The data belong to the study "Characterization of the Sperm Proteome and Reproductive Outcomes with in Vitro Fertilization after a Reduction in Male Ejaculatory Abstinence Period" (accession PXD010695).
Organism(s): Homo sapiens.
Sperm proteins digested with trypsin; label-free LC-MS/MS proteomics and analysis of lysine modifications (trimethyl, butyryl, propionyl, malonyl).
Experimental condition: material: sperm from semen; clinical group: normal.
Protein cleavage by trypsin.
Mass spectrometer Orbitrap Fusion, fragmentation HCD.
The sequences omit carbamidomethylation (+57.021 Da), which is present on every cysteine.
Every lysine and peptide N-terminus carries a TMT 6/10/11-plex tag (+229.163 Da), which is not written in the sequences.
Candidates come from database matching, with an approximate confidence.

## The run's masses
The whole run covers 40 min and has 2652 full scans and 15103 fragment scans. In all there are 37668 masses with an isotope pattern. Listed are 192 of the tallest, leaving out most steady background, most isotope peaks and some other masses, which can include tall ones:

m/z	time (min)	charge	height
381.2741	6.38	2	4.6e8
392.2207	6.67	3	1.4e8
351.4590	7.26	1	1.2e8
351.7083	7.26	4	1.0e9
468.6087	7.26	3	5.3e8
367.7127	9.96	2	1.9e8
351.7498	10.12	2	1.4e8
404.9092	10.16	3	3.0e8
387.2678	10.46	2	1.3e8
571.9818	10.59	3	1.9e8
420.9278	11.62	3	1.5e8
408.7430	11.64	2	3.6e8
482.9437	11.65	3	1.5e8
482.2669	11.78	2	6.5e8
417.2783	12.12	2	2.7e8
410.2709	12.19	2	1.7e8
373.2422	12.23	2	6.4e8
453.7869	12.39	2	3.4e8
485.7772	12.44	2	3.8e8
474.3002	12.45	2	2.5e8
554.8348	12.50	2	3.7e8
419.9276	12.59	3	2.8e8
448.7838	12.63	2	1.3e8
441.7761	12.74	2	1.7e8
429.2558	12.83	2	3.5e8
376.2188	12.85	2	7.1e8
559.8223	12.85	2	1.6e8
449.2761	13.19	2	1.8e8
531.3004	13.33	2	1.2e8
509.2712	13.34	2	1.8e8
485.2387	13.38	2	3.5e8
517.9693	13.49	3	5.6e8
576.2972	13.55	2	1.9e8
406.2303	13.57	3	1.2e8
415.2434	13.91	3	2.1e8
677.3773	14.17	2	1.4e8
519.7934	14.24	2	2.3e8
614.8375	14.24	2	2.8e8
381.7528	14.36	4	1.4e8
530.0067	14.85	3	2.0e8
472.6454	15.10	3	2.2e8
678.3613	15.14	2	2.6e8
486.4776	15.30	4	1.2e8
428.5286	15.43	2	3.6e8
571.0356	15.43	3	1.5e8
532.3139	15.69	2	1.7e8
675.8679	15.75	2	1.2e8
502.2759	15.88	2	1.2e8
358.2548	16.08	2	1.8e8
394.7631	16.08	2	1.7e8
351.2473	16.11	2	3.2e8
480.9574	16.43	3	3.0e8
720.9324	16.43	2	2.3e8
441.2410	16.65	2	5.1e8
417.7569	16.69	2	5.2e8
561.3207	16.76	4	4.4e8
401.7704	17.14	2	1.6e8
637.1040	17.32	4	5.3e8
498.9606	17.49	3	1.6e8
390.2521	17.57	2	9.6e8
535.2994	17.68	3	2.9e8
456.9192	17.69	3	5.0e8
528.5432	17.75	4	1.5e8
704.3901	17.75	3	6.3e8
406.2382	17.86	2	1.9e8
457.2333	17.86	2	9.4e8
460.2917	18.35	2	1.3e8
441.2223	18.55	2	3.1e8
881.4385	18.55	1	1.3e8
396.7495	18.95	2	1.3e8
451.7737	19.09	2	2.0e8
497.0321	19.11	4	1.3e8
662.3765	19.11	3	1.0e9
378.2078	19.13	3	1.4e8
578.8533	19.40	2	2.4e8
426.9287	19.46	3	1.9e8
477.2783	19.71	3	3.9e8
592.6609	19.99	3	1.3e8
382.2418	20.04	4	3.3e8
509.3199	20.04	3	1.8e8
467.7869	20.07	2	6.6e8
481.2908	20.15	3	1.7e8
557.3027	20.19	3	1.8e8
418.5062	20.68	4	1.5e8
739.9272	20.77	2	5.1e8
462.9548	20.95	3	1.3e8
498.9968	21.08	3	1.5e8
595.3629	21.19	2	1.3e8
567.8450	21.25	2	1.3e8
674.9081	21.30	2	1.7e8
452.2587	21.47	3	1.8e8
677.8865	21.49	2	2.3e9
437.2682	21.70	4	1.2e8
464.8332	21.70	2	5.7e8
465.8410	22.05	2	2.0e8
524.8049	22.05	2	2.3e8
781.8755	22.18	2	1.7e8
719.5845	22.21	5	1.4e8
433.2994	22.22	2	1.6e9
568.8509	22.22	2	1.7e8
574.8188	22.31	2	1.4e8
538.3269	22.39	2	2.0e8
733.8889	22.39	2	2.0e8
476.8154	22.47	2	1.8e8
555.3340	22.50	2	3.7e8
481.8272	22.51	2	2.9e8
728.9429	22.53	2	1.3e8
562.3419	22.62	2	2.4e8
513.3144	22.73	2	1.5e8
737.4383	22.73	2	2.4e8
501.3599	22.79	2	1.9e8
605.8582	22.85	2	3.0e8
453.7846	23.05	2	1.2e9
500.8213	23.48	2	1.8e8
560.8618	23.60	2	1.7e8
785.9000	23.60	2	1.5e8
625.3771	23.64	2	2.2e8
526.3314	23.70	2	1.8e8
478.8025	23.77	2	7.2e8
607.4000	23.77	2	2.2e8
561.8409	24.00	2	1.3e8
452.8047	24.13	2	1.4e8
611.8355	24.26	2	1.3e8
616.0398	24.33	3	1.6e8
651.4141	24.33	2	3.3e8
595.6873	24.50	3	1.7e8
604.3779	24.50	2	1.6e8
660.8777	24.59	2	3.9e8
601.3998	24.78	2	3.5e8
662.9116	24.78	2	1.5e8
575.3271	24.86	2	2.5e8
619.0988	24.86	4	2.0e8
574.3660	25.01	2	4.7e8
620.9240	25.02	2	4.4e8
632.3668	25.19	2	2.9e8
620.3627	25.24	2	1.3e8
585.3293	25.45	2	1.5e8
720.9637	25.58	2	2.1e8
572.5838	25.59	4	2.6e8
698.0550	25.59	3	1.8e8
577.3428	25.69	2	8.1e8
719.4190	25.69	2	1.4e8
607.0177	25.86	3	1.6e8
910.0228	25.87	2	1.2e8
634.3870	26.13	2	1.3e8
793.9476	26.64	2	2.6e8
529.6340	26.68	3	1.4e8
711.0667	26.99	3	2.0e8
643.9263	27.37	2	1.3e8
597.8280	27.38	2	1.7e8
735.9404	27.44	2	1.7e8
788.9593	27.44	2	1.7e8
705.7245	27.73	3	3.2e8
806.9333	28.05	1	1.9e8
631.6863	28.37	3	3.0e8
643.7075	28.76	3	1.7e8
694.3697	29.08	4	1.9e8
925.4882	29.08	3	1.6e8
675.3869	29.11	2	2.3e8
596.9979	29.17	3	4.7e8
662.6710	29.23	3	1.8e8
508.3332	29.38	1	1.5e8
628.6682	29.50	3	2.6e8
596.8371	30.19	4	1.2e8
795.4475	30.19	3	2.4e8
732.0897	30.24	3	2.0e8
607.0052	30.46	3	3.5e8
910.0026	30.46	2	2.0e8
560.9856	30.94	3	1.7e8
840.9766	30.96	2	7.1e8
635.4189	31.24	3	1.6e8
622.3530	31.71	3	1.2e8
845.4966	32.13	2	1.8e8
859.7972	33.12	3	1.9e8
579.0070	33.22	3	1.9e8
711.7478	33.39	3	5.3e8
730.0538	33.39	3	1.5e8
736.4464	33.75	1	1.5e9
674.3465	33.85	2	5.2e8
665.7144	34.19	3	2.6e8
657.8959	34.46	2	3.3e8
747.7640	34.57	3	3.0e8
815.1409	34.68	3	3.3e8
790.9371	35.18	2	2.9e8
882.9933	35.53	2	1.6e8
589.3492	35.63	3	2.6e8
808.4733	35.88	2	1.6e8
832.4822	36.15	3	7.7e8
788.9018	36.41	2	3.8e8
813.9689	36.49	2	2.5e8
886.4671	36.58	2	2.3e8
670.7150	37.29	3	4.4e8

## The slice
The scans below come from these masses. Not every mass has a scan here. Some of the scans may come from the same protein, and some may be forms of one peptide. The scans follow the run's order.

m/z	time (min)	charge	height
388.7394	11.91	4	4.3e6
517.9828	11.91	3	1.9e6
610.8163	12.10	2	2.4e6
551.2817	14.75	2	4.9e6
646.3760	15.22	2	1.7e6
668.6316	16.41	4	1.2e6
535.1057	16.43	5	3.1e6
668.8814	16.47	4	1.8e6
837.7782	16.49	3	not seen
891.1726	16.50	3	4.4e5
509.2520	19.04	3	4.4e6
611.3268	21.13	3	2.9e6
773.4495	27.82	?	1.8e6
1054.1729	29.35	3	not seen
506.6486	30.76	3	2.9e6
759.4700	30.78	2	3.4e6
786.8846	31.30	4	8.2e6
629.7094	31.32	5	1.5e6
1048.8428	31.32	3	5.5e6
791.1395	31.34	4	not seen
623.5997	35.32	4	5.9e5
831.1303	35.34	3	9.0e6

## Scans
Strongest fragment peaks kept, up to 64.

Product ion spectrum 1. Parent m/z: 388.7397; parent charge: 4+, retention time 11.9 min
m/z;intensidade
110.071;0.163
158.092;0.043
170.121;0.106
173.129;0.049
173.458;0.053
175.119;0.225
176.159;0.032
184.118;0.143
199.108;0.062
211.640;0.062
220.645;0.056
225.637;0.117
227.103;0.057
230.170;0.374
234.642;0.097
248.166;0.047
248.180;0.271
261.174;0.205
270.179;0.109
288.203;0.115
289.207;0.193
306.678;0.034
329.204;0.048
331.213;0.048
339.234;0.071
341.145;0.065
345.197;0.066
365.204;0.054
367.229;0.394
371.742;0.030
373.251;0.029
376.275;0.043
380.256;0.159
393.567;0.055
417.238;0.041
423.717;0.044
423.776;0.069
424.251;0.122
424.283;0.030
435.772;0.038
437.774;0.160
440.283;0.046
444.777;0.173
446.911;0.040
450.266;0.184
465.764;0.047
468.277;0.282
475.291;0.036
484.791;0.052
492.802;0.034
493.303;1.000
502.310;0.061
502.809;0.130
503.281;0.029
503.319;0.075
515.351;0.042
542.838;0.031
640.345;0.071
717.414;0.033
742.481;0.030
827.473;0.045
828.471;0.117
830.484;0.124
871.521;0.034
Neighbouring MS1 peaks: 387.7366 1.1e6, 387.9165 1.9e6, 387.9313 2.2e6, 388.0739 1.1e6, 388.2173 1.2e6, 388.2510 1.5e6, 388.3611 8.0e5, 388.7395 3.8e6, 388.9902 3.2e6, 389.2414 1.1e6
Candidate peptides:
  HTVPENIKR, 0.99
Source protein: Cation channel sperm-associated auxiliary subunit beta (CATSPERB, Q9H7T0)
Fragment annotation: imm(H) (110.071), y1-NH3 (158.092), y1 (175.119), b1++ (184.118), internal-PE-CO (199.108), b2-H2O++ (225.637), internal-PE (227.103), cleaved tag (230.170), b2++ (234.642), y6+++ (329.204), a1 (339.234), internal-PEN (341.145), b1 (367.229), y4-NH3++ (371.742), y4++ (380.256), y5-H2O++ (435.772), a2 (440.283), y5++ (444.777), b2-H2O (450.266), b2 (468.277), y6-NH3++ (484.791), y6++ (493.303), y2-NH3 (515.351), y7++ (542.838), y4-NH3 (742.481), y5-NH3 (871.521)

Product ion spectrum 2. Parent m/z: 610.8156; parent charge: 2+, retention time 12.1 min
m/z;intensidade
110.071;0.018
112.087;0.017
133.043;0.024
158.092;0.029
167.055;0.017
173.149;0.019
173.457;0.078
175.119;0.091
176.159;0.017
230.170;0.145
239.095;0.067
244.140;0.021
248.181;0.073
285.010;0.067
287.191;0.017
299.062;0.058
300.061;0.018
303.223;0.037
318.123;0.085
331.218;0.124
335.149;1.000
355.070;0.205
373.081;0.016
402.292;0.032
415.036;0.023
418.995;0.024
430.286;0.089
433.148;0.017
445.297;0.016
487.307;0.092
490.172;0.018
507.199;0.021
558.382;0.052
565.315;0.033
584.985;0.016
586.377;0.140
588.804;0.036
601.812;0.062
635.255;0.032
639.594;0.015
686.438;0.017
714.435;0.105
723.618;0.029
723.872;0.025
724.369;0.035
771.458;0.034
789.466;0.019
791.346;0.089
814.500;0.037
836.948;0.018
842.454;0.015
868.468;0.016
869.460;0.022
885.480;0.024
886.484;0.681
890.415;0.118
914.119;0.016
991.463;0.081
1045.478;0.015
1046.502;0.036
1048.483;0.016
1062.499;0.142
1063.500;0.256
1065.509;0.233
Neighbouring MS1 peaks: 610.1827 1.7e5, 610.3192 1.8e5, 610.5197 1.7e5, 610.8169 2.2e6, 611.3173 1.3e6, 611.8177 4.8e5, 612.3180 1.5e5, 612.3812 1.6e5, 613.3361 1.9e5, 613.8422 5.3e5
Candidate peptides:
  TVGVQGDCR, 0.99
Source protein: GMP synthase [glutamine-hydrolyzing] (GMPS, P49915)
Fragment annotation: imm(R-NH3) (112.087), imm(C(cam)) (133.043), y1-NH3 (158.092), y1 (175.119), cleaved tag (230.170), a1 (303.223), y2-NH3 (318.123), b1 (331.218), y2 (335.149), a2 (402.292), b2 (430.286), y3-NH3 (433.148), b3 (487.307), y4-NH3 (490.172), y4 (507.199), a4 (558.382), b4 (586.377), parent-H2O++ (601.812), y5 (635.255), a5 (686.438), b5 (714.435), b6 (771.458), y7 (791.346), b7-H2O (868.468), b7-NH3 (869.460), b7 (886.484), y8 (890.415)

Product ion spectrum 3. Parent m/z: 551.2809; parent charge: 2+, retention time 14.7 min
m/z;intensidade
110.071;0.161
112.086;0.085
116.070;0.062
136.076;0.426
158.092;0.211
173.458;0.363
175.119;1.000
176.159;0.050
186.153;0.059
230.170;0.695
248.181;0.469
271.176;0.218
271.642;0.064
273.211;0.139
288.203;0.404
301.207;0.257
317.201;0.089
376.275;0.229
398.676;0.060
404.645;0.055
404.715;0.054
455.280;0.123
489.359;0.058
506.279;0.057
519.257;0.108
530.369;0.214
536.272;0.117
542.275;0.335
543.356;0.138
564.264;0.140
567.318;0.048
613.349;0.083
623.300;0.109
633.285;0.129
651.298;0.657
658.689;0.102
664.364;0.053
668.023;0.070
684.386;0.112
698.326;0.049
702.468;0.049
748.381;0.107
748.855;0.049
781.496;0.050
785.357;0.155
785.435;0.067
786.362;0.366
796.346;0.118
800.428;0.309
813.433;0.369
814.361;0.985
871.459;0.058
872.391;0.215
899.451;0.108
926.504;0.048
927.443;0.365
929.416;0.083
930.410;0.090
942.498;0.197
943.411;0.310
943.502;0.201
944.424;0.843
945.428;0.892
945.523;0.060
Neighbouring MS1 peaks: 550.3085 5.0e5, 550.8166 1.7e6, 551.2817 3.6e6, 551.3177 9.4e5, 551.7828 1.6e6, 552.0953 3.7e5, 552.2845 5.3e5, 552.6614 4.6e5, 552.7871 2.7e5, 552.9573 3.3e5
Candidate peptides:
  SSCSYLR, 0.99
Source protein: Cation channel sperm-associated auxiliary subunit beta (CATSPERB, Q9H7T0)
Fragment annotation: imm(R-NH3) (112.086), imm(Y) (136.076), y1-NH3 (158.092), y1 (175.119), cleaved tag (230.170), y2-NH3 (271.176), y2 (288.203), b1 (317.201), a3 (536.272), parent-H2O++ (542.275), b3 (564.264), a4 (623.300), b4-H2O (633.285), b4 (651.298), y5 (698.326), y6 (785.357), a5 (786.362), b5-H2O (796.346), b5 (814.361), a6 (899.451), b6 (927.443)
Probable second peptide in the scan: APNTAELR, charge 2, m/z 550.82; its peaks: b4 (613.349), b5 (684.386), y7 (800.428), b6 (813.433)

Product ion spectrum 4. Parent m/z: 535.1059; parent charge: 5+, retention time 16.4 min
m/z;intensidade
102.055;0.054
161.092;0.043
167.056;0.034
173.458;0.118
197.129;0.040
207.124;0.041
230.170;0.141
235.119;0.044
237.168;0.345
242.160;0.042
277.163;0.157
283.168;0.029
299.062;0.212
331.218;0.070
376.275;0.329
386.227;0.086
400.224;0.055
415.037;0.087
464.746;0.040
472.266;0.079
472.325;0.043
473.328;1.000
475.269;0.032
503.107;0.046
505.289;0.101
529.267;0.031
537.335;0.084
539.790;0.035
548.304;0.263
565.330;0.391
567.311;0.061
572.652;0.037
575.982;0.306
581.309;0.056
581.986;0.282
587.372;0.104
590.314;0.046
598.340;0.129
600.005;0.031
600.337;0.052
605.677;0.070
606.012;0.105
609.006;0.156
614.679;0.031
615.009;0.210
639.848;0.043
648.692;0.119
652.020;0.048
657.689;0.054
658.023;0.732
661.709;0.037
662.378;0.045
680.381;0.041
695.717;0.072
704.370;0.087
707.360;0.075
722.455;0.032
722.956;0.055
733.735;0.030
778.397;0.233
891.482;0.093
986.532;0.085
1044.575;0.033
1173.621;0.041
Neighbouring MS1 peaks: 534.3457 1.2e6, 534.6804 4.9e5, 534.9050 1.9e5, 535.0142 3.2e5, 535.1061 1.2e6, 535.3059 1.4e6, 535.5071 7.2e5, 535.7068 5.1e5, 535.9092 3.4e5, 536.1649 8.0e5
Candidate peptides:
  TPHPHEEKVETVEINPK, 0.99
Source protein: POC1 centriolar protein homolog B (POC1B, Q8TC44)
Fragment annotation: imm(E) (102.055), internal-PH-CO (207.124), cleaved tag (230.170), internal-PH (235.119), y2++ (237.168), b3++ (283.168), b1 (331.218), y1 (376.275), b5++ (400.224), b6++ (464.746), b8+++ (472.266), y2 (473.328), b9+++ (505.289), b7++ (529.267), a3 (537.335), b10+++ (548.304), b3 (565.330), b11+++ (581.986), y3 (587.372), b12+++ (615.009), b13+++ (658.023), b4 (662.378), b14+++ (695.717), b15+++ (733.735), b13++ (986.532)

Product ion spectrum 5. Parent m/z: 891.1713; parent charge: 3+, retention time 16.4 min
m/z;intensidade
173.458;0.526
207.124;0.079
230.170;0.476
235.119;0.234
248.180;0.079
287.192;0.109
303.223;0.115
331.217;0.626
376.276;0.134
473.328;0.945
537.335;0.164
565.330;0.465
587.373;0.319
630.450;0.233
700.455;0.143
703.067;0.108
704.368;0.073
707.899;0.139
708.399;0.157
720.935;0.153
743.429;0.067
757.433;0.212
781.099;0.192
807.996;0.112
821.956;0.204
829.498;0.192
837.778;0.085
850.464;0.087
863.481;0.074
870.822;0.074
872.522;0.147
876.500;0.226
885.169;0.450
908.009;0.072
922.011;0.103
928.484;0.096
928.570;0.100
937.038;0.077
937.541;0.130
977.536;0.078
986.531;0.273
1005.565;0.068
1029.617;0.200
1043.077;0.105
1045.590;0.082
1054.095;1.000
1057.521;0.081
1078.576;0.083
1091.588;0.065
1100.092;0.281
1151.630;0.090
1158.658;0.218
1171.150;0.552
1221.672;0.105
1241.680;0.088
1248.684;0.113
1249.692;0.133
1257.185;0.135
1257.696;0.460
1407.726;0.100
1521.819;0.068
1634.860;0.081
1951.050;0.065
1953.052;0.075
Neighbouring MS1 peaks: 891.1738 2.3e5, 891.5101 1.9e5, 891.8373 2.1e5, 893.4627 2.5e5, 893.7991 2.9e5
Same neutral mass as scan 4, at another charge and at about the same time. The peaks in common include scan 4's b1, b3, b13++, y1, y2 and y3.
Candidate peptides:
  TPHPHEEKVETVEINPK, 0.99
Source protein: POC1 centriolar protein homolog B (POC1B, Q8TC44)
Fragment annotation: internal-PH-CO (207.124), cleaved tag (230.170), internal-PH (235.119), a1 (303.223), b1 (331.217), y1 (376.276), y2 (473.328), a3 (537.335), b3 (565.330), y3 (587.373), y4 (700.455), y14+++ (703.067), b8++ (707.899), b8++ isotope (708.399), b9++ (757.433), y16+++ (781.099), y10++ (807.996), b10++ (821.956), y5 (829.498), internal-PHEEK (850.464), y11++ (872.522), parent-H2O+++ (885.169), b12++ (922.011), b6 (928.484), y6 (928.570), y12++ (937.038), y12++ isotope (937.541), b13-H2O++ (977.536), b13++ (986.531), y13++ (1005.565), y7 (1029.617), b14++ (1043.077), y14-NH3++ (1045.590), y14++ (1054.095), b7 (1057.521), b15-NH3++ (1091.588), b15++ (1100.092), y8 (1158.658), y16++ (1171.150)

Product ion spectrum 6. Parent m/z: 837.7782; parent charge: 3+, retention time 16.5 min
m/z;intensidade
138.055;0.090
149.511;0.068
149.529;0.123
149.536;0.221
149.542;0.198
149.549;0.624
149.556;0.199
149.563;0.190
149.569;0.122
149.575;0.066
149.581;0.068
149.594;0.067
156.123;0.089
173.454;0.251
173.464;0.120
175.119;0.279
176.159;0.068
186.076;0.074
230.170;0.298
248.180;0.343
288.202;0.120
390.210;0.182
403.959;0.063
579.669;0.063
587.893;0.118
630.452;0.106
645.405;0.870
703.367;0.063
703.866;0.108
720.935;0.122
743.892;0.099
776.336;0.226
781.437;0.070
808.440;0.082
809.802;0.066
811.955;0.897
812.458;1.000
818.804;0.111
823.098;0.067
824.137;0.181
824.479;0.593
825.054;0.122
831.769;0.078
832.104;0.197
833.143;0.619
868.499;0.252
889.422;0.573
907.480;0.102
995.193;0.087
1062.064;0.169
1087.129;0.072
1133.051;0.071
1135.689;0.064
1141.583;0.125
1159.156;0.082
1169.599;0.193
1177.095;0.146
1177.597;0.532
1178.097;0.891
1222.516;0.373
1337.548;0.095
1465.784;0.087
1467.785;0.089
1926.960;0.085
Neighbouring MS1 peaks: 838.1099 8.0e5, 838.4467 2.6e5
Candidate peptides:
  KKTEDMSDLPCESQR, 0.90
Source protein: POC1 centriolar protein homolog B (POC1B, Q8TC44)
Fragment annotation: y1 (175.119), cleaved tag (230.170), y3 (390.210), b4++ (587.893), b5++ (645.405), y6 (776.336), b8++ (811.955), b8++ isotope (812.458), parent-H2O+++ (831.769), parent-NH3+++ (832.104), b9++ (868.499), y7 (889.422), y10 (1222.516), y11 (1337.548)

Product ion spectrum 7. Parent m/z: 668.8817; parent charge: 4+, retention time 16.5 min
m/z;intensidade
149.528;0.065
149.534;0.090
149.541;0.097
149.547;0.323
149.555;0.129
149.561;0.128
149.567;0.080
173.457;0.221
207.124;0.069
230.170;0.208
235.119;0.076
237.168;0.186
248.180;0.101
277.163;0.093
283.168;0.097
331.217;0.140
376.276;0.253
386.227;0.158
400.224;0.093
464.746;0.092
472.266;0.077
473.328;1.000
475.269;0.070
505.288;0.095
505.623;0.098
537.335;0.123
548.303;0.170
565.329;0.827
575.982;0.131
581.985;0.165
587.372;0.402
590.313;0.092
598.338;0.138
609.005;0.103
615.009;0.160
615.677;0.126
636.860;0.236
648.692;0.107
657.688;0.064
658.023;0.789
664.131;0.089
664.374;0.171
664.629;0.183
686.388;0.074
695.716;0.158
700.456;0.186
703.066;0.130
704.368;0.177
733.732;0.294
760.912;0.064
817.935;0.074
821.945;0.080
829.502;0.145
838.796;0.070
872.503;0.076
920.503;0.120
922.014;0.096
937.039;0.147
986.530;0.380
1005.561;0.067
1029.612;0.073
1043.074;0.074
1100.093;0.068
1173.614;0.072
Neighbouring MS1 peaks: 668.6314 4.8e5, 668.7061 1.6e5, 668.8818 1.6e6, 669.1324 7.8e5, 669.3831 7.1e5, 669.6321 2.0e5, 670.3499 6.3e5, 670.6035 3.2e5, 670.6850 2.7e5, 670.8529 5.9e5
Candidate peptides:
  TPHPHEEKVETVEINPK isolated at M+1, 0.99
Source protein: POC1 centriolar protein homolog B (POC1B, Q8TC44)
Fragment annotation: internal-PH-CO (207.124), cleaved tag (230.170), internal-PH (235.119), y2++ (237.168), b3++ (283.168), b1 (331.217), y1 (376.276), b5++ (400.224), b6++ (464.746), b8+++ (472.266), y2 (473.328), b9+++ (505.288), b9+++ isotope (505.623), a3 (537.335), b10+++ (548.303), b3 (565.329), b11+++ (581.985), y3 (587.372), b12+++ (615.009), b13+++ (658.023), parent-H2O++++ (664.131), parent-NH3++++ (664.374), parent-NH3++++ isotope (664.629), b14+++ (695.716), y4 (700.456), y14+++ (703.066), b15+++ (733.732), b10++ (821.945), y5 (829.502), b12++ (922.014), y12++ (937.039), b13++ (986.530), y13++ (1005.561), y7 (1029.612), b14++ (1043.074), b15++ (1100.093)

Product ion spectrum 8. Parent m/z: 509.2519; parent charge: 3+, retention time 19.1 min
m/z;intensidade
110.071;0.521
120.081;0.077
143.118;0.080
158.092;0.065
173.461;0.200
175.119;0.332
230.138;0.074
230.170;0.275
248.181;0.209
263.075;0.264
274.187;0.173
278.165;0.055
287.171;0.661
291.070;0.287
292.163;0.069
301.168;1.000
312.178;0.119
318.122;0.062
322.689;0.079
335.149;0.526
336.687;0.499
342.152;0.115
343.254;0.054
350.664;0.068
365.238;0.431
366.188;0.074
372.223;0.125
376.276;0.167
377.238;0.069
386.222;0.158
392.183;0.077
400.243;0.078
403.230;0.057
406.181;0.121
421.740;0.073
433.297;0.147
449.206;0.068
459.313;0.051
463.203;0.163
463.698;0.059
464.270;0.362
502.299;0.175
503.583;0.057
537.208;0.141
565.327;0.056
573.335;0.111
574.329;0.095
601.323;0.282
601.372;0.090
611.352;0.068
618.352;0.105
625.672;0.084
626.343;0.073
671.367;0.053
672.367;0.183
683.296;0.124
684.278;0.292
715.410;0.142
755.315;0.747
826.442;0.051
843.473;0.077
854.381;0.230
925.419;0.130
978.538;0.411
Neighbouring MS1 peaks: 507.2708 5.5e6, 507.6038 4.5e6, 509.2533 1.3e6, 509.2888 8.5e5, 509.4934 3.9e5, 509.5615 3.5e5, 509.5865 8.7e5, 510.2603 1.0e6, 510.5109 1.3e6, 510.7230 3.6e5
Candidate peptides:
  FSHAVAFSDCR, 0.99
Source protein: Cation channel sperm-associated auxiliary subunit beta (CATSPERB, Q9H7T0)
Fragment annotation: imm(H) (110.071), imm(F) (120.081), y1-NH3 (158.092), y1 (175.119), cleaved tag (230.170), b3-H2O++ (292.163), b3++ (301.168), y2-NH3 (318.122), y2 (335.149), b4++ (336.687), b1 (377.238), b5++ (386.222), b6++ (421.740), b2 (464.270), y4 (537.208), a3 (573.335), b3 (601.323), b4 (672.367), y5 (684.278), y6 (755.315), y7 (854.381), y8 (925.419)

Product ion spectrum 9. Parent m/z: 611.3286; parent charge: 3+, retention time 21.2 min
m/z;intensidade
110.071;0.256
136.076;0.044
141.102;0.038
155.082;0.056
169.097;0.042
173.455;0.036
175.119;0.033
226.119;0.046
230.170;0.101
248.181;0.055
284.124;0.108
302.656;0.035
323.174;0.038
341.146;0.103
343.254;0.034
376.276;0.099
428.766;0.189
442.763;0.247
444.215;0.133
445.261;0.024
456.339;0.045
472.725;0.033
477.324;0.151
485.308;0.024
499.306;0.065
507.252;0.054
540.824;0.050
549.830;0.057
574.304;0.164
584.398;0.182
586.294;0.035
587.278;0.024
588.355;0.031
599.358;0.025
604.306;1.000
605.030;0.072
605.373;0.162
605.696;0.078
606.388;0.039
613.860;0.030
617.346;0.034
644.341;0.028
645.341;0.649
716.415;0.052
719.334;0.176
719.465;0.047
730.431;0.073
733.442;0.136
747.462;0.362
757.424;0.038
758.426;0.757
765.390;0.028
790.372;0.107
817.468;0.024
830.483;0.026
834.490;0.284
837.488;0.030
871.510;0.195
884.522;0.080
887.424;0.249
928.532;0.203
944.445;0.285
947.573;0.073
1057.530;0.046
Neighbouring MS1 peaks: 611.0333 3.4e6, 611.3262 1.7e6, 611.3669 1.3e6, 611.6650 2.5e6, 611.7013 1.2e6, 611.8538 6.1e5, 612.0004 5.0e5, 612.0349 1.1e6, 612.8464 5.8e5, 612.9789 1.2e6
Candidate peptides: none found
Part of the spectrum fits: LIQYHLTQQTK, charge 3, m/z 611.03; its peaks: y1 (376.276), b2 (456.339), y2 (477.324), b3 (584.398), y4 (733.442), b4 (747.462), y5 (834.490), b5 (884.522), y6 (947.573)

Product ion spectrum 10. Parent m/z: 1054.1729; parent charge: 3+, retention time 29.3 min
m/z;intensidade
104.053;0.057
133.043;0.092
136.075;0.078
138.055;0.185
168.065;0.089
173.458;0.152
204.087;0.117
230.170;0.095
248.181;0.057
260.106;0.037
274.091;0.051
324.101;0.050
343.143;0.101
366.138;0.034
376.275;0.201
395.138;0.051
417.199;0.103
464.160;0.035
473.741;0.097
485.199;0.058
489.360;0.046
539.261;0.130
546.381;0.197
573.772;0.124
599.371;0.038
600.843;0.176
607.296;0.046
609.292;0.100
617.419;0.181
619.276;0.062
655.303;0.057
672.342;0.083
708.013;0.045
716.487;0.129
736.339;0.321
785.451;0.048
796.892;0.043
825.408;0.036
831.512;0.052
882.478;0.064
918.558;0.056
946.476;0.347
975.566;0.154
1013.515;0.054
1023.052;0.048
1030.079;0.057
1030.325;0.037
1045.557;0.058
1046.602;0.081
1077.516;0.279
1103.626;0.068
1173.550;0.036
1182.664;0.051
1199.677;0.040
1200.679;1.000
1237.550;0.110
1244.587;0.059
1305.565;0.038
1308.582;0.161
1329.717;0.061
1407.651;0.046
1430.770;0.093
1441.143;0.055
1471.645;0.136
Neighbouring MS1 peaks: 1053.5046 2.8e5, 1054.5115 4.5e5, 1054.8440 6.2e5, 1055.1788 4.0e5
Candidate peptides:
  M(+15.99)TEEPLMCAYCVTEPGAGSDVAGIK, 0.99
Source protein: Medium-chain specific acyl-CoA dehydrogenase, mitochondrial (ACADM, P11310)
Fragment annotation: imm(M) (104.053), imm(C(cam)) (133.043), imm(Y) (136.075), cleaved tag (230.170), internal-CV (260.106), internal-YC (324.101), y1 (376.275), internal-CAY (395.138), internal-PGAGSD (485.199), y2 (489.360), y3 (546.381), y11++ (600.843), b3 (607.296), y4 (617.419), b4-CH4SO (672.342), y5 (716.487), b4 (736.339), y6 (831.512), b6-CH4SO (882.478), b6 (946.476), y8 (975.566), b7-CH4SO (1013.515), y9 (1046.602), b7 (1077.516), y10 (1103.626), b8-CH4SO (1173.550), y11-H2O (1182.664), y11 (1200.679), b8 (1237.550), b9-CH4SO (1244.587), b9 (1308.582), y12 (1329.717), b10-CH4SO (1407.651), y13 (1430.770), b10 (1471.645)

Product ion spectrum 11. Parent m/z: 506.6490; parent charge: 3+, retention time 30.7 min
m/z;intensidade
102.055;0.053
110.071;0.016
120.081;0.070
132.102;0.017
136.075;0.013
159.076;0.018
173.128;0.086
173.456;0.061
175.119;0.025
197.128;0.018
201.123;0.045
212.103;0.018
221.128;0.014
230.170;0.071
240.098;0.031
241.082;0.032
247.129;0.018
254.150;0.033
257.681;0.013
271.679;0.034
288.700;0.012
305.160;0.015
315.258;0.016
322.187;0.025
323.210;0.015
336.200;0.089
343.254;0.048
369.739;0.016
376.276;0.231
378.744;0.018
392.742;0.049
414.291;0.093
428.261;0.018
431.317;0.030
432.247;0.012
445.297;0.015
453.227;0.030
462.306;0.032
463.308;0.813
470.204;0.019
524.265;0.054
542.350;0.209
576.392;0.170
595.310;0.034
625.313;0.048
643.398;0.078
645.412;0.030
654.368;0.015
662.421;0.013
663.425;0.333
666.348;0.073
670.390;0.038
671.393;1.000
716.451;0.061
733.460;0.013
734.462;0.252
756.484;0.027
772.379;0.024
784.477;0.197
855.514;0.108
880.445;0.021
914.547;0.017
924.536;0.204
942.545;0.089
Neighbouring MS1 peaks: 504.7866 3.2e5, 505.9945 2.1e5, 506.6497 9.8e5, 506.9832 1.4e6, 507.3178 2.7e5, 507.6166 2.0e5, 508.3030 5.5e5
Candidate peptides:
  IAQEIASLSK, 0.99
Source protein: RalA-binding protein 1 (RALBP1, Q15311)
Fragment annotation: imm(E) (102.055), internal-AS (159.076), internal-SL-CO (173.128), internal-SL (201.123), cleaved tag (230.170), y3++ (288.700), a1 (315.258), y4-H2O++ (323.210), b1 (343.254), y1 (376.276), b2 (414.291), y2-H2O (445.297), y2 (463.308), b3 (542.350), y3 (576.392), a4 (643.398), y4-H2O (645.412), b4-NH3 (654.368), y4 (663.425), b4 (671.393), y5-H2O (716.451), y5 (734.462), a5 (756.484), b5 (784.477), b6 (855.514), a7 (914.547), b7-H2O (924.536), b7 (942.545)

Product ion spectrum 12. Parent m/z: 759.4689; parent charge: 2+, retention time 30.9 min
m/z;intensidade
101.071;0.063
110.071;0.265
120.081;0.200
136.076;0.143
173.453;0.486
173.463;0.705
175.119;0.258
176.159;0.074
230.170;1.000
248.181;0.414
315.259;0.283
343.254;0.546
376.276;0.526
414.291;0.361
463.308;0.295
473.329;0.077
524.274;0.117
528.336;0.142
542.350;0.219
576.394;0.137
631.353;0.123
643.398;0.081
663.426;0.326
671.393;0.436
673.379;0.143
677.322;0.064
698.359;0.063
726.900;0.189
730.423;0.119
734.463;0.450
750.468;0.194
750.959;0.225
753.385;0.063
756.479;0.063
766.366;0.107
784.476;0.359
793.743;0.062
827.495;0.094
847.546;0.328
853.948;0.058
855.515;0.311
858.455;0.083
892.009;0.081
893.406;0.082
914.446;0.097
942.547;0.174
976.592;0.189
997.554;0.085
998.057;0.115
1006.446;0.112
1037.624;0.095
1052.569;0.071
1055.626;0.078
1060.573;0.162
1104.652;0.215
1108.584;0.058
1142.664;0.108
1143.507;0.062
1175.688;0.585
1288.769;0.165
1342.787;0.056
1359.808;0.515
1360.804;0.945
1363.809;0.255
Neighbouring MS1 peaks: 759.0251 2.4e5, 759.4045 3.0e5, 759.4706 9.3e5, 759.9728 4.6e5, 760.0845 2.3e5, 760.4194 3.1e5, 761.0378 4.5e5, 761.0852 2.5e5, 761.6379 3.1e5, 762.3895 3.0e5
The same neutral mass as scan 11, in a different charge state and at about the same time. Recurring here: scan 11's b5, b6, b7, y1, y2, y3, y4 and y5.
Candidate peptides:
  IAQEIASLSK, 0.99
Source protein: RalA-binding protein 1 (RALBP1, Q15311)
Fragment annotation: imm(Q) (101.071), cleaved tag (230.170), a1 (315.259), b1 (343.254), y1 (376.276), b2 (414.291), y2 (463.308), b3 (542.350), y3 (576.394), a4 (643.398), y4 (663.426), b4 (671.393), y5 (734.463), parent-H2O++ (750.468), parent-NH3++ (750.959), a5 (756.479), b5 (784.476), y6 (847.546), b6 (855.515), b7 (942.547), y7 (976.592), b8-H2O (1037.624), b8 (1055.626), y8 (1104.652), b9 (1142.664), y9 (1175.688)
Probable second peptide in the scan: EMFEVTGLHDVDQGWMR, charge 3, m/z 760.37; its peaks: y1 (175.119), y5 (677.322), b4 (766.366), y8 (1006.446), y9 (1143.507)

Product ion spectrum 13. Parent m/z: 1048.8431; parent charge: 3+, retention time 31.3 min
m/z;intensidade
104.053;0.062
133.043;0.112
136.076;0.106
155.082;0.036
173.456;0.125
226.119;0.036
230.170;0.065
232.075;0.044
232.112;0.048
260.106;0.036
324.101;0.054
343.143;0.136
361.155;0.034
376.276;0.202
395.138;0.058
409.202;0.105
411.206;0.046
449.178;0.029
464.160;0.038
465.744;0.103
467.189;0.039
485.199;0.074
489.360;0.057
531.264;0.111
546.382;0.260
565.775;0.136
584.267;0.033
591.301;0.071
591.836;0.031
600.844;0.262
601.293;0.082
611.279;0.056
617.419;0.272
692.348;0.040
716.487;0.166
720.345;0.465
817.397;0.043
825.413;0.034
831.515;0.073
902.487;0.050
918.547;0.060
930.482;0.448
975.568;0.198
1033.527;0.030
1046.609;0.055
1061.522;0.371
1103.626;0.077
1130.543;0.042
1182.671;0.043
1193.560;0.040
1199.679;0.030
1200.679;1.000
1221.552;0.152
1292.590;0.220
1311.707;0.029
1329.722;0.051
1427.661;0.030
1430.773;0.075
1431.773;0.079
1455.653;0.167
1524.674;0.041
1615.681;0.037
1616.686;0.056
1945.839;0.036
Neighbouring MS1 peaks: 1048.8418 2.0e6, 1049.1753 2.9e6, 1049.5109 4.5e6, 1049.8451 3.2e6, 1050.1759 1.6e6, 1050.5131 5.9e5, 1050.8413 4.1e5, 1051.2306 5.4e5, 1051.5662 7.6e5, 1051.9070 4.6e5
Compared with scan 10, this peptide measures about 15.99 Da lighter. Shared peaks include that scan's y6, y8, y9, y10, y11, y11++, y12 and y13. Shifted by that mass: that scan's b3 to 591.301, b4 to 720.345, b6 to 930.482, b7 to 1061.522, b8 to 1221.552.
Candidate peptides:
  MTEEPLMCAYCVTEPGAGSDVAGIK, 0.99
Source protein: Medium-chain specific acyl-CoA dehydrogenase, mitochondrial (ACADM, P11310)
Fragment annotation: imm(M) (104.053), imm(C(cam)) (133.043), imm(Y) (136.076), internal-PG (155.082), internal-PGA (226.119), cleaved tag (230.170), internal-CA (232.075), internal-CV-CO (232.112), internal-CV (260.106), internal-YC (324.101), internal-CVT-H2O (343.143), internal-CVT (361.155), y1 (376.276), internal-CAY (395.138), internal-PGAGSD (485.199), y2 (489.360), y3 (546.382), b3 (591.301), y11-H2O++ (591.836), y11++ (600.844), y4 (617.419), a4 (692.348), y5 (716.487), b4 (720.345), b5 (817.397), y6 (831.515), a6 (902.487), y7 (918.547), b6 (930.482), y8 (975.568), a7 (1033.527), y9 (1046.609), b7 (1061.522), y10 (1103.626), y11-H2O (1182.671), a8 (1193.560), y11 (1200.679), b8 (1221.552), b9 (1292.590), y12-H2O (1311.707), y12 (1329.722), a10 (1427.661), y13 (1430.773), y13 isotope (1431.773), b10 (1455.653), b11 (1615.681), b11 isotope (1616.686)

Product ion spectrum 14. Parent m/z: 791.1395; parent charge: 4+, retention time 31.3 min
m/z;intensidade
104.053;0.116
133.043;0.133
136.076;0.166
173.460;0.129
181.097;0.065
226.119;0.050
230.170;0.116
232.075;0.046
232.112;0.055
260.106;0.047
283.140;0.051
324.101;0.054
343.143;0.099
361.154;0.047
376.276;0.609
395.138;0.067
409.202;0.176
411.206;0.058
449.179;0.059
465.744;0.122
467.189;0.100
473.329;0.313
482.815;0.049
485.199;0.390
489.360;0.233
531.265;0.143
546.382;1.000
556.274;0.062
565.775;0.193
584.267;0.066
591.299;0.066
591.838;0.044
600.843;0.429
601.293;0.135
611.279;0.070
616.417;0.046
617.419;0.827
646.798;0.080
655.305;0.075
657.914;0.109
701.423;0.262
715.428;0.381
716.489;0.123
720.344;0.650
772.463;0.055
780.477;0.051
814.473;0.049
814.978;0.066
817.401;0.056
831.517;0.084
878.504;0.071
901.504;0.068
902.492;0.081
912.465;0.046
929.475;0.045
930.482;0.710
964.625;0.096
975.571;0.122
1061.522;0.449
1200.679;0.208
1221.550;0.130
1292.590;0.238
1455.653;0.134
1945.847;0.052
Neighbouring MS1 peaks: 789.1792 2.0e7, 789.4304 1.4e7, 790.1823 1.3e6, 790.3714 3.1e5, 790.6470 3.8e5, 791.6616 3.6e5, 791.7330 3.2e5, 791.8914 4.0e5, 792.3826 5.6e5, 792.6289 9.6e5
Candidate peptides:
  MTEEPLMCAYCVTEP(+15.99)GAGSDVAGIK isolated at M+1, 0.90
Source protein: Medium-chain specific acyl-CoA dehydrogenase, mitochondrial (ACADM, P11310)
Fragment annotation: imm(M) (104.053), imm(C(cam)) (133.043), imm(Y) (136.076), cleaved tag (230.170), internal-CA (232.075), internal-CV-CO (232.112), internal-CV (260.106), internal-YC (324.101), internal-CVT-H2O (343.143), internal-CVT (361.154), y1 (376.276), internal-CAY (395.138), y2 (489.360), y3 (546.382), b3 (591.299), y4 (617.419), y5 (716.489), b4 (720.344), b5 (817.401), y6 (831.517), a6 (902.492), b6-H2O (912.465), b6 (930.482), y8 (975.571), b7 (1061.522), b8 (1221.550), b9 (1292.590), b10 (1455.653)

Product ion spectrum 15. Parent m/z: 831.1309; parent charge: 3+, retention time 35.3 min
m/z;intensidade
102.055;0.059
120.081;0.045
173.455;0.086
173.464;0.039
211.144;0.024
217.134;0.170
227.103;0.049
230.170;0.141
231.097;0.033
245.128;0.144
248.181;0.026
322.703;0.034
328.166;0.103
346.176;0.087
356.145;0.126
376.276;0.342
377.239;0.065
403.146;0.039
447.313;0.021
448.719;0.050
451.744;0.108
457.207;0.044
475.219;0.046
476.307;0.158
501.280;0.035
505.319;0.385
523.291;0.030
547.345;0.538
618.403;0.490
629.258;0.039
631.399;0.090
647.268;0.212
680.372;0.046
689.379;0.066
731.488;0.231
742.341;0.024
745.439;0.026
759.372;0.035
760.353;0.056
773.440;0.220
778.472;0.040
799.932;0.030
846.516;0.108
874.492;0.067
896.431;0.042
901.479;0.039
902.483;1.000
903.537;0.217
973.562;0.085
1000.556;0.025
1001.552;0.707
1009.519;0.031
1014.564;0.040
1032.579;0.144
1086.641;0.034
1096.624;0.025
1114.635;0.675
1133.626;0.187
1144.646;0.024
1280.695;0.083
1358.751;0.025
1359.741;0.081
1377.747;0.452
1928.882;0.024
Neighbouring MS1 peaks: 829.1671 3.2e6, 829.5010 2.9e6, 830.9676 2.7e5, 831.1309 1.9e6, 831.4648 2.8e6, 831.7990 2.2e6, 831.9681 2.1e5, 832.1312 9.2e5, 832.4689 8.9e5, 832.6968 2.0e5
Candidate peptides:
  FVAPEEVLPFTEGDILEK, 0.99
Source protein: Translation initiation factor eIF2B subunit beta (EIF2B2, P49770)
Fragment annotation: imm(E) (102.055), imm(F) (120.081), internal-LP (211.144), internal-PF-CO (217.134), internal-PE (227.103), cleaved tag (230.170), internal-TE (231.097), internal-PF (245.128), internal-PFT-H2O (328.166), internal-PFT (346.176), internal-PEE (356.145), y1 (376.276), b1 (377.239), internal-TEGD (403.146), internal-PFTE (475.219), b2 (476.307), y2 (505.319), b3 (547.345), y3 (618.403), internal-PFTEGD (647.268), y10-H2O++ (680.372), y10++ (689.379), y4 (731.488), b5 (773.440), y5 (846.516), a6 (874.492), b6 (902.483), y6 (903.537), a7 (973.562), b7 (1001.552), y7-H2O (1014.564), y7 (1032.579), a8 (1086.641), b8-H2O (1096.624), b8 (1114.635), y8 (1133.626), y9 (1280.695), b10 (1358.751), y10-H2O (1359.741), y10 (1377.747)

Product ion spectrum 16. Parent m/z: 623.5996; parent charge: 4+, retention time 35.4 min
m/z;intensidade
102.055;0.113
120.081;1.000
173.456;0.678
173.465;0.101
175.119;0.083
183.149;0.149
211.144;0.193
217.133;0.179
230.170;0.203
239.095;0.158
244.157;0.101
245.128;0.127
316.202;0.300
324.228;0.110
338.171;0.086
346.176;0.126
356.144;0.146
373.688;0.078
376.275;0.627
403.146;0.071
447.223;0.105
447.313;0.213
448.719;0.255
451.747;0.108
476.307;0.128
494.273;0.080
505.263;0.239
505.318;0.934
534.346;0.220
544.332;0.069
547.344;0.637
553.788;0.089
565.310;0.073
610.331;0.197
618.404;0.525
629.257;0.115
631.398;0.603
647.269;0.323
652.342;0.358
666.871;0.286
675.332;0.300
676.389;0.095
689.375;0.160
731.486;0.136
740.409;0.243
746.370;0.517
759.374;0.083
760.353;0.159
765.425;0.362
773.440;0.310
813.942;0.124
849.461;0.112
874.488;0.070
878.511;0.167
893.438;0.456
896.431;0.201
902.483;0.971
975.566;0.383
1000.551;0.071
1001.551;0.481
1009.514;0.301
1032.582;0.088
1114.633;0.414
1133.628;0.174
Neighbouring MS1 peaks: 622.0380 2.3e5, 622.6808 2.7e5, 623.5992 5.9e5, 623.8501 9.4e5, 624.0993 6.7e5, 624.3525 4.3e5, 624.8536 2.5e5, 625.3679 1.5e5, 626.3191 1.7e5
Same neutral mass as scan 15, in a different charge state and at about the same time. Shared peaks include scan 15's b8, y1, y2, y3, y4, y7, y8 and y10++.
Candidate peptides:
  FVAPEEVLPFTEGDILEK, 0.99
Source protein: Translation initiation factor eIF2B subunit beta (EIF2B2, P49770)
Fragment annotation: imm(E) (102.055), imm(F) (120.081), internal-LP-CO (183.149), internal-LP (211.144), internal-PF-CO (217.133), cleaved tag (230.170), y2-H2O++ (244.157), internal-PF (245.128), internal-PFT (346.176), internal-PEE (356.144), y1 (376.275), internal-TEGD (403.146), b2 (476.307), y2 (505.318), b3 (547.344), y3 (618.404), internal-PFTEGD (647.269), y10++ (689.375), y4 (731.486), b5 (773.440), a6 (874.488), b6 (902.483), b7 (1001.551), y7 (1032.582), b8 (1114.633), y8 (1133.628)

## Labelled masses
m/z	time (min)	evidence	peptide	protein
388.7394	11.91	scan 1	HTVPENIKR	CATSPERB
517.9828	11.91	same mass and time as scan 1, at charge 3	HTVPENIKR	CATSPERB
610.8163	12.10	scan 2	TVGVQGDCR	GMPS
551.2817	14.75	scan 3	SSCSYLR	CATSPERB
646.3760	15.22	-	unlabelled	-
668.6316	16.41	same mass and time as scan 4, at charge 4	TPHPHEEKVETVEINPK	POC1B
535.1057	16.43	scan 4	TPHPHEEKVETVEINPK	POC1B
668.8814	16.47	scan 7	TPHPHEEKVETVEINPK isolated at M+1	POC1B
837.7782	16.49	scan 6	KKTEDMSDLPCESQR	POC1B
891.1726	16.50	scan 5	TPHPHEEKVETVEINPK	POC1B
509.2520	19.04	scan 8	FSHAVAFSDCR	CATSPERB
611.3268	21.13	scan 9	unlabelled	-
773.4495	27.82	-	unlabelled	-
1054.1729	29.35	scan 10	M(+15.99)TEEPLMCAYCVTEPGAGSDVAGIK	ACADM
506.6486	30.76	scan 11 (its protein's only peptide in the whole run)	IAQEIASLSK	RALBP1 (rests on one peptide)
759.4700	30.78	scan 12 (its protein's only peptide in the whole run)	IAQEIASLSK	RALBP1 (rests on one peptide)
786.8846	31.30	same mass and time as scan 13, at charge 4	MTEEPLMCAYCVTEPGAGSDVAGIK	ACADM
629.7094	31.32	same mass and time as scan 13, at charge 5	MTEEPLMCAYCVTEPGAGSDVAGIK	ACADM
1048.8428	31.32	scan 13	MTEEPLMCAYCVTEPGAGSDVAGIK	ACADM
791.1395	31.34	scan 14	MTEEPLMCAYCVTEP(+15.99)GAGSDVAGIK isolated at M+1	ACADM
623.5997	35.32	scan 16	FVAPEEVLPFTEGDILEK	EIF2B2
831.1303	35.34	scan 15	FVAPEEVLPFTEGDILEK	EIF2B2

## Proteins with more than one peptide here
- Scans 1, 3 and 8: 3 peptides of Cation channel sperm-associated auxiliary subunit beta (CATSPERB, Q9H7T0). These scans cover residues 827-833, 928-938 and 987-995 of its 1116 residues.
- Scans 4, 5, 6 and 7: 2 peptides of POC1 centriolar protein homolog B (POC1B, Q8TC44). These scans cover residues 332-348 and 408-422 of its 478 residues.